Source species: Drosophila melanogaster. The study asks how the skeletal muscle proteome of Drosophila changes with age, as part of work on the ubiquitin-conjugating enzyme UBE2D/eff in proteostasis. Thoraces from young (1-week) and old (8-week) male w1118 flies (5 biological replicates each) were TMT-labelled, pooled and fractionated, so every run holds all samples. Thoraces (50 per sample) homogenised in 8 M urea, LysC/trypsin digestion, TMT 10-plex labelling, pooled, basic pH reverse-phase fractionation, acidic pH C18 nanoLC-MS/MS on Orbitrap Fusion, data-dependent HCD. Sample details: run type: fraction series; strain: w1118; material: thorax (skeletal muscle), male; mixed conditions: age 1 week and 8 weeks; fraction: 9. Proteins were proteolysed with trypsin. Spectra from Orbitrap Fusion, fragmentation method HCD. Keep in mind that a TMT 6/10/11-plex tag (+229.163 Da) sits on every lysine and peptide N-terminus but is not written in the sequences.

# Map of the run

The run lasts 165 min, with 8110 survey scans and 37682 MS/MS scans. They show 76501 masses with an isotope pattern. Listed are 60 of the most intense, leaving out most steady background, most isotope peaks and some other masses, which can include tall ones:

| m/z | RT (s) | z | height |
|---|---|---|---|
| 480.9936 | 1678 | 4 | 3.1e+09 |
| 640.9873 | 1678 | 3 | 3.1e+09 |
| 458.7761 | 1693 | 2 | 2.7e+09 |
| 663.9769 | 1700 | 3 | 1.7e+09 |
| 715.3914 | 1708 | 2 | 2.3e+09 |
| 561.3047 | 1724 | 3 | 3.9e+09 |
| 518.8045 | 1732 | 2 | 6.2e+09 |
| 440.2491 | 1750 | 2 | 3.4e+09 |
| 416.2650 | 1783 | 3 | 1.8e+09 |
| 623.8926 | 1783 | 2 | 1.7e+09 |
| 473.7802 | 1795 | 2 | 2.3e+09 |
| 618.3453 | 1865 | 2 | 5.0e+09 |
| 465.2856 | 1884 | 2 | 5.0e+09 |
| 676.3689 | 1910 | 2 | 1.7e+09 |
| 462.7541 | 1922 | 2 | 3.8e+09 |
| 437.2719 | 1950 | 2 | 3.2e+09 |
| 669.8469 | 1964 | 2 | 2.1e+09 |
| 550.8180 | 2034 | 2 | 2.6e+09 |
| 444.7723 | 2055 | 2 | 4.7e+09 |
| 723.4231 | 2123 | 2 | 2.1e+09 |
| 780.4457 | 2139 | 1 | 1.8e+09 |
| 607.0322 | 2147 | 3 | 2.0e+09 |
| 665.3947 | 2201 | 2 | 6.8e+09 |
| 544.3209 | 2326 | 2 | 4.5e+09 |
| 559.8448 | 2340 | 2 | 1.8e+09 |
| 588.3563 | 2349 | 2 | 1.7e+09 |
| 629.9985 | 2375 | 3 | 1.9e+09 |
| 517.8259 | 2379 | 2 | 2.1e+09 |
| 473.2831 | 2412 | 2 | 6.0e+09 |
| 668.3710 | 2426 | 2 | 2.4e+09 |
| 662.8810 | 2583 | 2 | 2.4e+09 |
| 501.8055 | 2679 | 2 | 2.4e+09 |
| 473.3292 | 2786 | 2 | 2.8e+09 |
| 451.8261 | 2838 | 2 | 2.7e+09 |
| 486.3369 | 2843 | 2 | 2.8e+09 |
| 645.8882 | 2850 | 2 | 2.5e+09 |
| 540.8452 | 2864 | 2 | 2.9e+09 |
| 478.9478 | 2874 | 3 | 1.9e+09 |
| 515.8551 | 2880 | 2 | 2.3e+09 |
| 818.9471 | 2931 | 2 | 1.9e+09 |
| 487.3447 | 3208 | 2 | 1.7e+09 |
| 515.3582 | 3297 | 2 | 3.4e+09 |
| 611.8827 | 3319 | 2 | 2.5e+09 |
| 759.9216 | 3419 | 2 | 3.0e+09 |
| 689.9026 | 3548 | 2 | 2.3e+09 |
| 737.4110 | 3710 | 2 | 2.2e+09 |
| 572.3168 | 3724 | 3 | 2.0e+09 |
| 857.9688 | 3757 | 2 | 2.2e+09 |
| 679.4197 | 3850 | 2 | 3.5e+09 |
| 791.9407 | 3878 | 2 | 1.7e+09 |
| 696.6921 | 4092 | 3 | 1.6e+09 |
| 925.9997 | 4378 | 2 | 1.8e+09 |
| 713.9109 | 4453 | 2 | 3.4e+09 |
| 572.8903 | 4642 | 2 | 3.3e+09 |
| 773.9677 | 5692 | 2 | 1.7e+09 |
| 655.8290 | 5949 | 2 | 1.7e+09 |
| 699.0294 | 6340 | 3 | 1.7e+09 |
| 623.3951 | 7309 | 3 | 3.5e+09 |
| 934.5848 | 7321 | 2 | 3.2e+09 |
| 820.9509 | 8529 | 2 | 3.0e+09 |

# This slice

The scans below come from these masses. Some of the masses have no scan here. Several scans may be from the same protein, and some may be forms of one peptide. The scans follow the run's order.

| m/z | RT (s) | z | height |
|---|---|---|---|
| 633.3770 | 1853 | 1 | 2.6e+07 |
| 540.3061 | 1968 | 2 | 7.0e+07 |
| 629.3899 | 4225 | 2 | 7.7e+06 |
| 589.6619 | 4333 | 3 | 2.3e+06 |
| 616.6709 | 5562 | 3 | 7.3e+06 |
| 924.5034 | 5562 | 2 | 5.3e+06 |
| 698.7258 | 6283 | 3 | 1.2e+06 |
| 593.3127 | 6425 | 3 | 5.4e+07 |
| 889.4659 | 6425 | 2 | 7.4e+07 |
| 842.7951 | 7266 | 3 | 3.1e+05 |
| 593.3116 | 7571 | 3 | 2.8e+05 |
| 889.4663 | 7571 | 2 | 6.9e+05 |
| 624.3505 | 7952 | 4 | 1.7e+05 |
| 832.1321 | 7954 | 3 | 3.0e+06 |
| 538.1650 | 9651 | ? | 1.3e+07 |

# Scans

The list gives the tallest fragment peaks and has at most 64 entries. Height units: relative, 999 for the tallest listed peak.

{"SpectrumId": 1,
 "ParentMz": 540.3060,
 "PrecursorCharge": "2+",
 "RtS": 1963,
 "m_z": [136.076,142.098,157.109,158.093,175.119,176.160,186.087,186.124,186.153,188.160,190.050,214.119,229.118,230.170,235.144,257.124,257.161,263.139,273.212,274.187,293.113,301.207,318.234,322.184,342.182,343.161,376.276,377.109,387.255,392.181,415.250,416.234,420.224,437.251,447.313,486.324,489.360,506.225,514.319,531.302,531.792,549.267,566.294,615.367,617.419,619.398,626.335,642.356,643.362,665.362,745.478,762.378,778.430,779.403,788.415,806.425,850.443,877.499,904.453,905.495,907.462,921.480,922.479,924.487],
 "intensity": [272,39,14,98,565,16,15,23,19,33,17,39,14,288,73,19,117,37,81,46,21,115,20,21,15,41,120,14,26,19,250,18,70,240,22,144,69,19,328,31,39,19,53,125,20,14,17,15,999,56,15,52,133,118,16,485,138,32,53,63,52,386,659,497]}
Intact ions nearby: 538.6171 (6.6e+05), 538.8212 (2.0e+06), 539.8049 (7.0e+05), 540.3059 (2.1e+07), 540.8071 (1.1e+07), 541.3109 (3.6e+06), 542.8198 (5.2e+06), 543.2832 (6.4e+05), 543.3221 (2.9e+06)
Peptide matches:
- ANVEYVR: 0.99
Protein: RH02475p (Dmel\CG9394, Q9W2L6)
Matched peaks:
- 175.119: y1
- 274.187: y2
- 437.251: y3
- 566.294: y4
- 665.362: y5
- 779.403: y6
- 301.207: b1
- 415.250: b2
- 514.319: b3
- 643.362: b4
- 806.425: b5
- 905.495: b6
- 157.109: y1-H2O
- 158.093: y1-NH3
- 257.161: y2-NH3
- 420.224: y3-NH3
- 549.267: y4-NH3
- 762.378: y6-NH3
- 626.335: b4-NH3
- 788.415: b5-H2O
- 273.212: a1
- 387.255: a2
- 486.324: a3
- 615.367: a4
- 778.430: a5
- 877.499: a6
- 531.302: prec-H2O²⁺
- 531.792: prec-NH3²⁺
- 186.124: int(NV-CO)
- 214.119: int(NV)
- 229.118: int(VE)
- 235.144: int(YV-CO)
- 263.139: int(YV)
- 293.113: int(EY)
- 343.161: int(NVE)
- 392.181: int(VEY)
- 506.225: int(NVEY)
- 136.076: immonium Y
- 230.170: cleaved tag

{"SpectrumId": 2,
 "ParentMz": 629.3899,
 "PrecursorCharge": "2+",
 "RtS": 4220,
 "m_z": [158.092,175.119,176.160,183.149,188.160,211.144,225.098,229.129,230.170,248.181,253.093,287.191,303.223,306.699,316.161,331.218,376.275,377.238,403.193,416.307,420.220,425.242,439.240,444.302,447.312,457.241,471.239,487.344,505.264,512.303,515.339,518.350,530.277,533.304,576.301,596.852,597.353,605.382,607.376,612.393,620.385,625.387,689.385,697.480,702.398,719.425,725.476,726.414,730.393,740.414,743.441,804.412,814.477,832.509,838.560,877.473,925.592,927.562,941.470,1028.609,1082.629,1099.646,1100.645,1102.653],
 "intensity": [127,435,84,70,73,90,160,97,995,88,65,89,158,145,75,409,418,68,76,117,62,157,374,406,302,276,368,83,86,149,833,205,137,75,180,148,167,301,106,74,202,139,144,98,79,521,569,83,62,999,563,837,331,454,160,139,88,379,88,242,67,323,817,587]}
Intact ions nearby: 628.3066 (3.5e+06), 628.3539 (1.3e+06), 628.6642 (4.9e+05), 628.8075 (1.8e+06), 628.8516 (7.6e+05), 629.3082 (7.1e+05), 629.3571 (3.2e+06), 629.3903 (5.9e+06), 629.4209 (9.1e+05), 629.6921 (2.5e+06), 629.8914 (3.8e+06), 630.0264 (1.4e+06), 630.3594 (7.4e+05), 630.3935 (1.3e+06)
Peptide matches:
- TLAPILSSAR: 0.99
Protein: RH02475p (Dmel\CG9394, Q9W2L6)
Matched peaks:
- 175.119: y1
- 420.220: y4
- 533.304: y5
- 743.441: y7
- 814.477: y8
- 927.562: y9
- 331.218: b1
- 444.302: b2
- 515.339: b3
- 612.393: b4
- 725.476: b5
- 838.560: b6
- 925.592: b7
- 158.092: y1-NH3
- 229.129: y2-NH3
- 316.161: y3-NH3
- 403.193: y4-NH3
- 726.414: y7-NH3
- 303.223: a1
- 416.307: a2
- 487.344: a3
- 697.480: a5
- 620.385: prec-H2O²⁺
- 230.170: cleaved tag

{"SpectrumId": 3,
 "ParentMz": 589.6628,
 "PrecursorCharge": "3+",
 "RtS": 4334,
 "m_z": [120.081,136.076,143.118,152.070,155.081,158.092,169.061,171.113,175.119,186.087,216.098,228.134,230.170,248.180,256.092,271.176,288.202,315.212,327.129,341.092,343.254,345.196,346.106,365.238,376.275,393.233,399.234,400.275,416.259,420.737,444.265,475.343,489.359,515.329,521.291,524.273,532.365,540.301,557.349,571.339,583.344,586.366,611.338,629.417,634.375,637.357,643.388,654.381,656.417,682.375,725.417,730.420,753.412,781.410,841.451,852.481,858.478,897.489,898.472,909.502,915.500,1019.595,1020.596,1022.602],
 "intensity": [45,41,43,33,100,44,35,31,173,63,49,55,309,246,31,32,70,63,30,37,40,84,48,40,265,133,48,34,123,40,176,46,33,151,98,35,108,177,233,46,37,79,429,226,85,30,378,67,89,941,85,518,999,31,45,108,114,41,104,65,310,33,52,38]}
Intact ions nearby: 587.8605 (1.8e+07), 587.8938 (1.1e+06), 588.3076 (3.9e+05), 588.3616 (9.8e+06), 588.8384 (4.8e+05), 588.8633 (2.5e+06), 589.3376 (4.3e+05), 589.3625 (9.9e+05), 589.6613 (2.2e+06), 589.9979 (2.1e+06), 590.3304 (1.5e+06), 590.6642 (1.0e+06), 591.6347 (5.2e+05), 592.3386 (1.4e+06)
Peptide matches:
- YFAAAVGQSGAVQIR: 0.99
Protein: RH02475p (Dmel\CG9394, Q9W2L6)
Matched peaks:
- 175.119: y1
- 288.202: y2
- 416.259: y3
- 515.329: y4
- 586.366: y5
- 643.388: y6
- 730.420: y7
- 858.478: y8
- 915.500: y9
- 393.233: b1
- 540.301: b2
- 611.338: b3
- 682.375: b4
- 753.412: b5
- 852.481: b6
- 909.502: b7
- 158.092: y1-NH3
- 271.176: y2-NH3
- 399.234: y3-NH3
- 841.451: y8-NH3
- 420.737: y8-H2O²⁺
- 897.489: y9-H2O
- 898.472: y9-NH3
- 365.238: a1
- 583.344: a3
- 654.381: a4
- 725.417: a5
- 143.118: int(AV-CO)
- 171.113: int(AV)
- 186.087: int(GQ)
- 216.098: int(QS)
- 228.134: int(VQ)
- 120.081: immonium F
- 136.076: immonium Y
- 230.170: cleaved tag

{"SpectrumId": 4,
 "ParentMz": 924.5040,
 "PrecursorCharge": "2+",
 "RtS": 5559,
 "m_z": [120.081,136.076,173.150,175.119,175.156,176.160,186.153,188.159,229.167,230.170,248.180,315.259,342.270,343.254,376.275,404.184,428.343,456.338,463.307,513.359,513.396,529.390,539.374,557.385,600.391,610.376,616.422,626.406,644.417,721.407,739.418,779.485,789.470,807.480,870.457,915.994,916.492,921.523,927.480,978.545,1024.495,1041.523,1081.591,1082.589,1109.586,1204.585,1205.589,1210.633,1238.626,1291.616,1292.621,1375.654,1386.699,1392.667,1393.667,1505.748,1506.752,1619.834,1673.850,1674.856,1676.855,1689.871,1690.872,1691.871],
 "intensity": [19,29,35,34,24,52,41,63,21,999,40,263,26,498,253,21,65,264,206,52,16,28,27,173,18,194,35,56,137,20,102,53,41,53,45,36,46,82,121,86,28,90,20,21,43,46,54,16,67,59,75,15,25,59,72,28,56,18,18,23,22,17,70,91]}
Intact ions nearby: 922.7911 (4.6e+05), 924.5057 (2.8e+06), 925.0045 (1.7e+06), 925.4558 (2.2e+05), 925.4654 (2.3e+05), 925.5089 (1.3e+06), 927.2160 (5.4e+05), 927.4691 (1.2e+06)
Peptide matches:
- LLTSYNGMEFSK: 0.99
Protein: mitogen-activated protein kinase kinase (Mkk4, Q7KPX5)
Matched peaks:
- 376.275: y1
- 463.307: y2
- 610.376: y3
- 739.418: y4
- 870.457: y5
- 927.480: y6
- 1041.523: y7
- 1204.585: y8
- 1291.616: y9
- 1392.667: y10
- 1505.748: y11
- 343.254: b1
- 456.338: b2
- 557.385: b3
- 644.417: b4
- 807.480: b5
- 921.523: b6
- 978.545: b7
- 1109.586: b8
- 1238.626: b9
- 721.407: y4-H2O
- 1024.495: y7-NH3
- 539.374: b3-H2O
- 626.406: b4-H2O
- 789.470: b5-H2O
- 315.259: a1
- 428.343: a2
- 529.390: a3
- 616.422: a4
- 779.485: a5
- 1081.591: a8
- 1210.633: a9
- 915.994: prec-NH3²⁺
- 120.081: immonium F
- 136.076: immonium Y
- 230.170: cleaved tag
- 916.492: prec-NH3²⁺ iso1
- 1082.589: a8 iso1
- 1205.589: y8 iso1
- 1292.621: y9 iso1
- 1393.667: y10 iso1

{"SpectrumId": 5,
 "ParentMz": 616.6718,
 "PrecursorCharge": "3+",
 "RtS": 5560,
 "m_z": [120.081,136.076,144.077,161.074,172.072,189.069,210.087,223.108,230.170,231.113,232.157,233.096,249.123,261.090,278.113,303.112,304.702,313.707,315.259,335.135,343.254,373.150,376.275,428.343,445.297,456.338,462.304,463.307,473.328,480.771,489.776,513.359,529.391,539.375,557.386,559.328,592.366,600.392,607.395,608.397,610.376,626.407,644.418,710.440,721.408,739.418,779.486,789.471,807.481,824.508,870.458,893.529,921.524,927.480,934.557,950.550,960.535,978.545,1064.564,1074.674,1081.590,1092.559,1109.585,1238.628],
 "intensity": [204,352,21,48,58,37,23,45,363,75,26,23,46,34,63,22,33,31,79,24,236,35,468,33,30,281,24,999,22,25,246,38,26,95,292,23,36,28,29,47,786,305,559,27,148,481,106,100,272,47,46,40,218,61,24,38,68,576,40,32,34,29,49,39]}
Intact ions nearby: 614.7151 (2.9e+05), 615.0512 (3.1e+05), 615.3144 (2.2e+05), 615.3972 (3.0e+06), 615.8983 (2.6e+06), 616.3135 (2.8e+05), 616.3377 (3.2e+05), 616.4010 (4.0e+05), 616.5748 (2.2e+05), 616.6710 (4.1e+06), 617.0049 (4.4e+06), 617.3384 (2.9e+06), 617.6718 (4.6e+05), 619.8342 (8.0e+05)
Same neutral mass as scan 4, at another charge and at about the same time. Shared peaks include that scan's b8, b9, y1, y2, y3, y4, y5 and y6.
Peptide matches:
- LLTSYNGMEFSK: 0.99
Protein: mitogen-activated protein kinase kinase (Mkk4, Q7KPX5)
Matched peaks:
- 376.275: y1
- 463.307: y2
- 232.157: y2²⁺
- 610.376: y3
- 739.418: y4
- 870.458: y5
- 927.480: y6
- 343.254: b1
- 456.338: b2
- 557.386: b3
- 644.418: b4
- 807.481: b5
- 921.524: b6
- 978.545: b7
- 1109.585: b8
- 1238.628: b9
- 445.297: y2-H2O
- 592.366: y3-H2O
- 721.408: y4-H2O
- 539.375: b3-H2O
- 626.407: b4-H2O
- 789.471: b5-H2O
- 960.535: b7-H2O
- 1092.559: b8-NH3
- 315.259: a1
- 428.343: a2
- 529.391: a3
- 779.486: a5
- 893.529: a6
- 950.550: a7
- 1081.590: a8
- 144.077: int(NG-CO)
- 161.074: int(GM-CO)
- 172.072: int(NG)
- 189.069: int(GM)
- 233.096: int(ME-CO)
- 261.090: int(ME)
- 278.113: int(YN)
- 303.112: int(NGM)
- 335.135: int(YNG)
- 120.081: immonium F
- 136.076: immonium Y
- 230.170: cleaved tag

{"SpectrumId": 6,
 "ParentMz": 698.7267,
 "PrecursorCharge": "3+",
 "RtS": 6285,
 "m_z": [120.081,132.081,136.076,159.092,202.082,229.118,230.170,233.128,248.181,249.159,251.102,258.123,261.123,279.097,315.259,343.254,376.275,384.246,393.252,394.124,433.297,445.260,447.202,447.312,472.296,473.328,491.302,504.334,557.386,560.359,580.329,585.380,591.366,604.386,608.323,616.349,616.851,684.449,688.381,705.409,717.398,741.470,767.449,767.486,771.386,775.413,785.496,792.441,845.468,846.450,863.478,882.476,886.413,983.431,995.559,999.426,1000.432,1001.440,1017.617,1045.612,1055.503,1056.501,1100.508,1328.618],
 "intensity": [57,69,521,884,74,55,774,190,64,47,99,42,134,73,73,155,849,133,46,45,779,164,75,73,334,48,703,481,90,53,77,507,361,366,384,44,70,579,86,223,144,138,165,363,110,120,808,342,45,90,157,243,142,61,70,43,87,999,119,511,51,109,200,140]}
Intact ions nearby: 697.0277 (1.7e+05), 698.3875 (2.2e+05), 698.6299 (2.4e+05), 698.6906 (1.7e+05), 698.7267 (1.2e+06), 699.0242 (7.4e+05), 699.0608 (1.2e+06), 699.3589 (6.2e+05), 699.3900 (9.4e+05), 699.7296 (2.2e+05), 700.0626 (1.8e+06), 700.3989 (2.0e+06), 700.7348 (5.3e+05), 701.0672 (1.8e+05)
Peptide matches:
- IEIVTPYWASNSAGK: 0.99
Protein: Protein spaetzle 3 (spz3, Q9VLV7)
Matched peaks:
- 376.275: y1
- 433.297: y2
- 504.334: y3
- 591.366: y4
- 705.409: y5
- 792.441: y6
- 863.478: y7
- 343.254: b1
- 472.296: b2
- 585.380: b3
- 684.449: b4
- 785.496: b5
- 1045.612: b7
- 688.381: y5-NH3
- 775.413: y6-NH3
- 845.468: y7-H2O
- 846.450: y7-NH3
- 767.486: b5-H2O
- 315.259: a1
- 557.386: a3
- 1017.617: a7
- 202.082: int(SN)
- 233.128: int(PY-CO)
- 258.123: int(WA)
- 261.123: int(PY)
- 447.202: int(PYW)
- 136.076: immonium Y
- 159.092: immonium W
- 230.170: cleaved tag
Probable co-eluting peptide: TNYYDDVIDYIDK (3+), giving b2 445.260, y2 491.302, y3 604.386, b3 608.323, y4 767.449, b4 771.386, y5 882.476, b5 886.413, y6 995.559, b6 1001.440, b7 1100.508, b9 1328.618

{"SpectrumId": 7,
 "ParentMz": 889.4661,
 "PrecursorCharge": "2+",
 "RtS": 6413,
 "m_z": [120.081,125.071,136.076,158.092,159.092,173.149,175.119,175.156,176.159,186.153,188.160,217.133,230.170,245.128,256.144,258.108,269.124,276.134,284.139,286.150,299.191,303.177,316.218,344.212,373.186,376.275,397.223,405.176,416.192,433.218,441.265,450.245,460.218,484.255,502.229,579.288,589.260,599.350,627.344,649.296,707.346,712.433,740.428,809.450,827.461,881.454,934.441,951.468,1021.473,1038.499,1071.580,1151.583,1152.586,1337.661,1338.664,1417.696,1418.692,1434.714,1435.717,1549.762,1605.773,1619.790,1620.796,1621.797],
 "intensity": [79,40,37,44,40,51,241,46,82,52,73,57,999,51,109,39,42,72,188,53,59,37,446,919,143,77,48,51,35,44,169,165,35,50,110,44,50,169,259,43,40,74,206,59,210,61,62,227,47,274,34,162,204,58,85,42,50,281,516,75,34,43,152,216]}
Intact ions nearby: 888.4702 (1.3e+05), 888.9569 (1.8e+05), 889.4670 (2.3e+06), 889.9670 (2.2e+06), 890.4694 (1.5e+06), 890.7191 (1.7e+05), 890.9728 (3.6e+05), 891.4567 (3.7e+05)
Peptide matches:
- NPWLSPFQEFQR: 0.99
Protein: Electron transfer flavoprotein-ubiquinone oxidoreductase (Etf-QO, Q7JWF1)
Matched peaks:
- 175.119: y1
- 303.177: y2
- 450.245: y3
- 579.288: y4
- 707.346: y5
- 951.468: y7
- 1038.499: y8
- 1151.583: y9
- 1337.661: y10
- 1434.714: y11
- 344.212: b1
- 441.265: b2
- 627.344: b3
- 740.428: b4
- 827.461: b5
- 1071.580: b7
- 158.092: y1-NH3
- 286.150: y2-NH3
- 433.218: y3-NH3
- 934.441: y7-NH3
- 1021.473: y8-NH3
- 1417.696: y11-NH3
- 809.450: b5-H2O
- 316.218: a1
- 599.350: a3
- 712.433: a4
- 217.133: int(PF-CO)
- 245.128: int(PF)
- 256.144: int(PW-CO)
- 258.108: int(QE)
- 276.134: int(FQ)
- 284.139: int(PW)
- 373.186: int(PFQ)
- 397.223: int(PWL)
- 405.176: int(FQE)
- 460.218: int(SPFQ)
- 484.255: int(PWLS)
- 502.229: int(PFQE)
- 649.296: int(PFQEF)
- 120.081: immonium F
- 159.092: immonium W
- 230.170: cleaved tag
- 1152.586: y9 iso1
- 1338.664: y10 iso1
- 1418.692: y11-NH3 iso1

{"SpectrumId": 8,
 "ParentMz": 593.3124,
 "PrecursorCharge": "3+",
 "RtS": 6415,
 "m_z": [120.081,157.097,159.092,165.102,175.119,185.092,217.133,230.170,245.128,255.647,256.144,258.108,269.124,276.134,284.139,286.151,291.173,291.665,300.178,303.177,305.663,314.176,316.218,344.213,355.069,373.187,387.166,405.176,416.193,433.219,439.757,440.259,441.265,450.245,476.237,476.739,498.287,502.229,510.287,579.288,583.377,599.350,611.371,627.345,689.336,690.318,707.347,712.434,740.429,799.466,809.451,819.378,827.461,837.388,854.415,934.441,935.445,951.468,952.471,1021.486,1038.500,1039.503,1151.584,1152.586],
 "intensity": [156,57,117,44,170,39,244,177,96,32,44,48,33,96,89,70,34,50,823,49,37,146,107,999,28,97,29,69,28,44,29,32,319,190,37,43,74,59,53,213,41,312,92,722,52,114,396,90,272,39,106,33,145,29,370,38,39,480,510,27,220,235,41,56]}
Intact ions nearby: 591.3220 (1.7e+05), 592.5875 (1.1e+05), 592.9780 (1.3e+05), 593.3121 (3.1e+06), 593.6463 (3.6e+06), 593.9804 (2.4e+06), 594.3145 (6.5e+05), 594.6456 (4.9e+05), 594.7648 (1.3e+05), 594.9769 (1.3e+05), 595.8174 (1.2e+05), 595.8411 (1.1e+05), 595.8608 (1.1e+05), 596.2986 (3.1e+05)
The same neutral mass as scan 7, in a different charge state and at about the same time. Recurring here: that scan's y1, y2, y3, y4, y5, y7, y8 and y9.
Peptide matches:
- NPWLSPFQEFQR: 0.99
Protein: Electron transfer flavoprotein-ubiquinone oxidoreductase (Etf-QO, Q7JWF1)
Matched peaks:
- 175.119: y1
- 303.177: y2
- 450.245: y3
- 579.288: y4
- 707.347: y5
- 854.415: y6
- 951.468: y7
- 476.237: y7²⁺
- 1038.500: y8
- 1151.584: y9
- 344.213: b1
- 441.265: b2
- 627.345: b3
- 740.429: b4
- 827.461: b5
- 286.151: y2-NH3
- 433.219: y3-NH3
- 689.336: y5-H2O
- 690.318: y5-NH3
- 837.388: y6-NH3
- 934.441: y7-NH3
- 809.451: b5-H2O
- 316.218: a1
- 599.350: a3
- 712.434: a4
- 799.466: a5
- 157.097: int(SP-CO)
- 185.092: int(SP)
- 217.133: int(PF-CO)
- 245.128: int(PF)
- 256.144: int(PW-CO)
- 258.108: int(QE)
- 276.134: int(FQ)
- 284.139: int(PW)
- 373.187: int(PFQ)
- 387.166: int(FQE-H2O)
- 405.176: int(FQE)
- 502.229: int(PFQE)
- 120.081: immonium F
- 159.092: immonium W
- 230.170: cleaved tag
- 476.739: y7²⁺ iso1
- 935.445: y7-NH3 iso1
- 952.471: y7 iso1
- 1039.503: y8 iso1
- 1152.586: y9 iso1

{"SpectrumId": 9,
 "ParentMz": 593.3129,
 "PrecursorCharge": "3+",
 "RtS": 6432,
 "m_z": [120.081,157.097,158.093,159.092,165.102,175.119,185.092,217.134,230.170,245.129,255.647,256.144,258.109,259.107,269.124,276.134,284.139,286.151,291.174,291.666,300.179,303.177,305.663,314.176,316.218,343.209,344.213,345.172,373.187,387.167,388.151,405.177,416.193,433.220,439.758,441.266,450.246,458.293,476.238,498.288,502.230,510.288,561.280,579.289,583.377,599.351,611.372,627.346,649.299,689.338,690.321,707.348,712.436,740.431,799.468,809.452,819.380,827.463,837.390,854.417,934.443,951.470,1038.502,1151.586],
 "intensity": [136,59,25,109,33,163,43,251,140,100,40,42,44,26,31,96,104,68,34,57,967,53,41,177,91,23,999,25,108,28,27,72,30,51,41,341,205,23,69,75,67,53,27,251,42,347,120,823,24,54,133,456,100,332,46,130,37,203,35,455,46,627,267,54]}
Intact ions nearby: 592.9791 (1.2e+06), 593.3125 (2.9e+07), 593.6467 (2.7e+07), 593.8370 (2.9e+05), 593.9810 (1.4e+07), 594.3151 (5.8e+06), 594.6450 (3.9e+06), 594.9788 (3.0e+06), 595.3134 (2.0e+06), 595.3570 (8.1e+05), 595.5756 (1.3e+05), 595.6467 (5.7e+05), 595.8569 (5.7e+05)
Same neutral mass as scan 7, in a different charge state and at about the same time. Recurring here: scan 7's y1, y2, y3, y4, y5, y7, y8 and y9.
Peptide matches:
- NPWLSPFQEFQR: 0.99
Protein: Electron transfer flavoprotein-ubiquinone oxidoreductase (Etf-QO, Q7JWF1)
Matched peaks:
- 175.119: y1
- 303.177: y2
- 450.246: y3
- 579.289: y4
- 707.348: y5
- 854.417: y6
- 951.470: y7
- 476.238: y7²⁺
- 1038.502: y8
- 1151.586: y9
- 344.213: b1
- 441.266: b2
- 627.346: b3
- 740.431: b4
- 827.463: b5
- 158.093: y1-NH3
- 286.151: y2-NH3
- 433.220: y3-NH3
- 561.280: y4-H2O
- 689.338: y5-H2O
- 690.321: y5-NH3
- 345.172: y5-H2O²⁺
- 837.390: y6-NH3
- 934.443: y7-NH3
- 809.452: b5-H2O
- 316.218: a1
- 599.351: a3
- 712.436: a4
- 799.468: a5
- 157.097: int(SP-CO)
- 185.092: int(SP)
- 217.134: int(PF-CO)
- 245.129: int(PF)
- 256.144: int(PW-CO)
- 258.109: int(QE)
- 276.134: int(FQ)
- 284.139: int(PW)
- 373.187: int(PFQ)
- 387.167: int(FQE-H2O)
- 405.177: int(FQE)
- 502.230: int(PFQE)
- 649.299: int(PFQEF)
- 120.081: immonium F
- 159.092: immonium W
- 230.170: cleaved tag

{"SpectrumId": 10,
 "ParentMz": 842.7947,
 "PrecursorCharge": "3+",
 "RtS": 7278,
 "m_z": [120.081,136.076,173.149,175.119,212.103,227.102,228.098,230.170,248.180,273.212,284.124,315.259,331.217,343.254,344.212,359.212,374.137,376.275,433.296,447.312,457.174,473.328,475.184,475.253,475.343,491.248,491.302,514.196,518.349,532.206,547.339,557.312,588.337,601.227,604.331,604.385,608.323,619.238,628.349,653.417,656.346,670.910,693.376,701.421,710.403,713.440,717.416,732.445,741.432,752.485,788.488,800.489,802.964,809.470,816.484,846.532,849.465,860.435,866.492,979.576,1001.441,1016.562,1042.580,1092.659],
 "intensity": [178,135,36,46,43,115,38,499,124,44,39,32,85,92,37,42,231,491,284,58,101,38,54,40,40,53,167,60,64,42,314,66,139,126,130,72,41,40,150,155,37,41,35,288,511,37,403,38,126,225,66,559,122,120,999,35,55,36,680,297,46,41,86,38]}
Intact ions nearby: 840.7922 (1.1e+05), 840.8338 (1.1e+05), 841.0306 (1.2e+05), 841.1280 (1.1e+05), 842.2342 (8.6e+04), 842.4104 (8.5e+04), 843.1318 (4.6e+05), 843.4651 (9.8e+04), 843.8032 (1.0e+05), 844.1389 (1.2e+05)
Peptide matches:
- NM(ox)IIVPEM(ox)TGSIIGVYNGK: 0.99
Protein: 40S ribosomal protein S15 (RpS15, Q7JZW2)
Matched peaks:
- 376.275: y1
- 433.296: y2
- 547.339: y3
- 710.403: y4
- 809.470: y5
- 866.492: y6
- 979.576: y7
- 1092.659: y8
- 344.212: b1
- 491.248: b2
- 604.331: b3
- 717.416: b4
- 816.484: b5
- 1042.580: b7
- 693.376: y4-NH3
- 849.465: y6-NH3
- 653.417: b4-CH4SO
- 752.485: b5-CH4SO
- 788.488: a5
- 227.102: int(PE)
- 374.137: int(PEM(ox))
- 475.184: int(PEM(ox)T)
- 532.206: int(PEM(ox)TG)
- 619.238: int(PEM(ox)TGS)
- 136.076: immonium Y
- 230.170: cleaved tag

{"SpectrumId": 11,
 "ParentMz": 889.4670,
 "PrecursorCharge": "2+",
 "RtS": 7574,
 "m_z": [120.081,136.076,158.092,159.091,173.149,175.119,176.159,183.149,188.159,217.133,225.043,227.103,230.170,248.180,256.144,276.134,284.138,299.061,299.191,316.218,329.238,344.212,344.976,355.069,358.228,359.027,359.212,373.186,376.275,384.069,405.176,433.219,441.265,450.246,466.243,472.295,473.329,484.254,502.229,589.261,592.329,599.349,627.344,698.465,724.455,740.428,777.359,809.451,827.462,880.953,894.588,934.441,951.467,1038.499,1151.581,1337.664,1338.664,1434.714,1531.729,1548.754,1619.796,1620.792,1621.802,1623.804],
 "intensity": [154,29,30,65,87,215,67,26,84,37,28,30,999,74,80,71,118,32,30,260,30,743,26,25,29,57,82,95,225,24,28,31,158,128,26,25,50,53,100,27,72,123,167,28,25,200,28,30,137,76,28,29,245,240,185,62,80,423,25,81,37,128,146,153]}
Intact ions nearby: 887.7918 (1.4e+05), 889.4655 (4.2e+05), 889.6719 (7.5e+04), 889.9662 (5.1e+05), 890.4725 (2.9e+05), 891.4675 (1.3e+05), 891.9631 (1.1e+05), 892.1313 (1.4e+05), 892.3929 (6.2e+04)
The same precursor as scan 7, but 19 min later. The peaks in common include that scan's b5, y1, y3, y7, y8, y9, y10 and y11.
Peptide matches:
- NPWLSPFQEFQR: 0.99
Protein: Electron transfer flavoprotein-ubiquinone oxidoreductase (Etf-QO, Q7JWF1)
Matched peaks:
- 175.119: y1
- 450.246: y3
- 951.467: y7
- 1038.499: y8
- 1151.581: y9
- 1337.664: y10
- 1434.714: y11
- 344.212: b1
- 441.265: b2
- 627.344: b3
- 740.428: b4
- 827.462: b5
- 158.092: y1-NH3
- 433.219: y3-NH3
- 934.441: y7-NH3
- 809.451: b5-H2O
- 316.218: a1
- 599.349: a3
- 880.953: prec-NH3²⁺
- 256.144: int(PW-CO)
- 276.134: int(FQ)
- 284.138: int(PW)
- 373.186: int(PFQ)
- 405.176: int(FQE)
- 484.254: int(PWLS)
- 502.229: int(PFQE)
- 777.359: int(PFQEFQ)
- 120.081: immonium F
- 159.091: immonium W
- 230.170: cleaved tag
- 1338.664: y10 iso1

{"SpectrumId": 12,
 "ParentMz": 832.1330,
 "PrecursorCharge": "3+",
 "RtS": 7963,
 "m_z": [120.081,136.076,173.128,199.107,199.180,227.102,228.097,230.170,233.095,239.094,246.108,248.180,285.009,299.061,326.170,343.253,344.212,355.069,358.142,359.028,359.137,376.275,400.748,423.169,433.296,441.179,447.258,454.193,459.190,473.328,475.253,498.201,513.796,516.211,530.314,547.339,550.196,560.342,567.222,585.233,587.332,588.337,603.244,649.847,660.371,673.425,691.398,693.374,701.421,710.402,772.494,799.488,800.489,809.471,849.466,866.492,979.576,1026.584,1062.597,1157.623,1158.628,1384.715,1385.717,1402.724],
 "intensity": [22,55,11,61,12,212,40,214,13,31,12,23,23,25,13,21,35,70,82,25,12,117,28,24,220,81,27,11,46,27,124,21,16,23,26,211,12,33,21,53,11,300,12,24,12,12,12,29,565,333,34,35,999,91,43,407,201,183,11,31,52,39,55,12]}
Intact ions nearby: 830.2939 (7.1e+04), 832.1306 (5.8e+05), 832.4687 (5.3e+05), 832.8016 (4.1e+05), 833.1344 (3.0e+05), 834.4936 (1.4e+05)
Compared with scan 10, the neutral mass is about 31.99 Da lighter. Shared peaks include scan 10's b1, y1, y2, y3, y4, y5, y6 and y7.
Peptide matches:
- NMIIVPEMTGSIIGVYNGK: 0.99
Protein: 40S ribosomal protein S15 (RpS15, Q7JZW2)
Matched peaks:
- 376.275: y1
- 433.296: y2
- 547.339: y3
- 710.402: y4
- 809.471: y5
- 866.492: y6
- 979.576: y7
- 344.212: b1
- 475.253: b2
- 588.337: b3
- 701.421: b4
- 800.489: b5
- 1026.584: b7
- 1157.623: b8
- 1402.724: b11
- 530.314: y3-NH3
- 693.374: y4-NH3
- 849.466: y6-NH3
- 1384.715: b11-H2O
- 447.258: a2
- 560.342: a3
- 673.425: a4
- 772.494: a5
- 199.107: int(PE-CO)
- 227.102: int(PE)
- 228.097: int(TGS-H2O)
- 233.095: int(MT)
- 246.108: int(TGS)
- 326.170: int(VPE)
- 358.142: int(PEM)
- 459.190: int(PEMT)
- 516.211: int(PEMTG)
- 603.244: int(PEMTGS)
- 136.076: immonium Y
- 230.170: cleaved tag
- 1385.717: b11-H2O iso1

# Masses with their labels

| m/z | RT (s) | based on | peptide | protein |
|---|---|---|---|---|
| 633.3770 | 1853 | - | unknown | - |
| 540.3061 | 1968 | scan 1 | ANVEYVR | RH02475p (Q9W2L6) |
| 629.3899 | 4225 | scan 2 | TLAPILSSAR | RH02475p (Q9W2L6) |
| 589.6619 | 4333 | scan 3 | YFAAAVGQSGAVQIR | RH02475p (Q9W2L6) |
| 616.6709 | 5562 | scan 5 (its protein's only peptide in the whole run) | LLTSYNGMEFSK | Mkk4 (rests on one peptide) |
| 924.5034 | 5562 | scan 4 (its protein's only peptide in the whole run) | LLTSYNGMEFSK | Mkk4 (rests on one peptide) |
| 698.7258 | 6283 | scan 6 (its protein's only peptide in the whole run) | IEIVTPYWASNSAGK | spz3 (rests on one peptide) |
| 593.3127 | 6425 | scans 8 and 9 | NPWLSPFQEFQR | Etf-QO |
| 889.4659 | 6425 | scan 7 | NPWLSPFQEFQR | Etf-QO |
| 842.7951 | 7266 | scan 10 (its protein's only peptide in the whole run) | NM(ox)IIVPEM(ox)TGSIIGVYNGK | RpS15 (rests on one peptide) |
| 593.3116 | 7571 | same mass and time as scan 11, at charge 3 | NPWLSPFQEFQR | Etf-QO |
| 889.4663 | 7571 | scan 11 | NPWLSPFQEFQR | Etf-QO |
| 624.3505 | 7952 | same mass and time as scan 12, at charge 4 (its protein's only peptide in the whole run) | NMIIVPEMTGSIIGVYNGK | RpS15 (rests on one peptide) |
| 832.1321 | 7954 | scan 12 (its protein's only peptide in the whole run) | NMIIVPEMTGSIIGVYNGK | RpS15 (rests on one peptide) |
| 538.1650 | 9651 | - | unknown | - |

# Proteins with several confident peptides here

- Scans 1, 2 and 3: 3 peptides of RH02475p (Dmel\CG9394, Q9W2L6). These scans cover residues 117-131 and 209-225 of its 679 residues.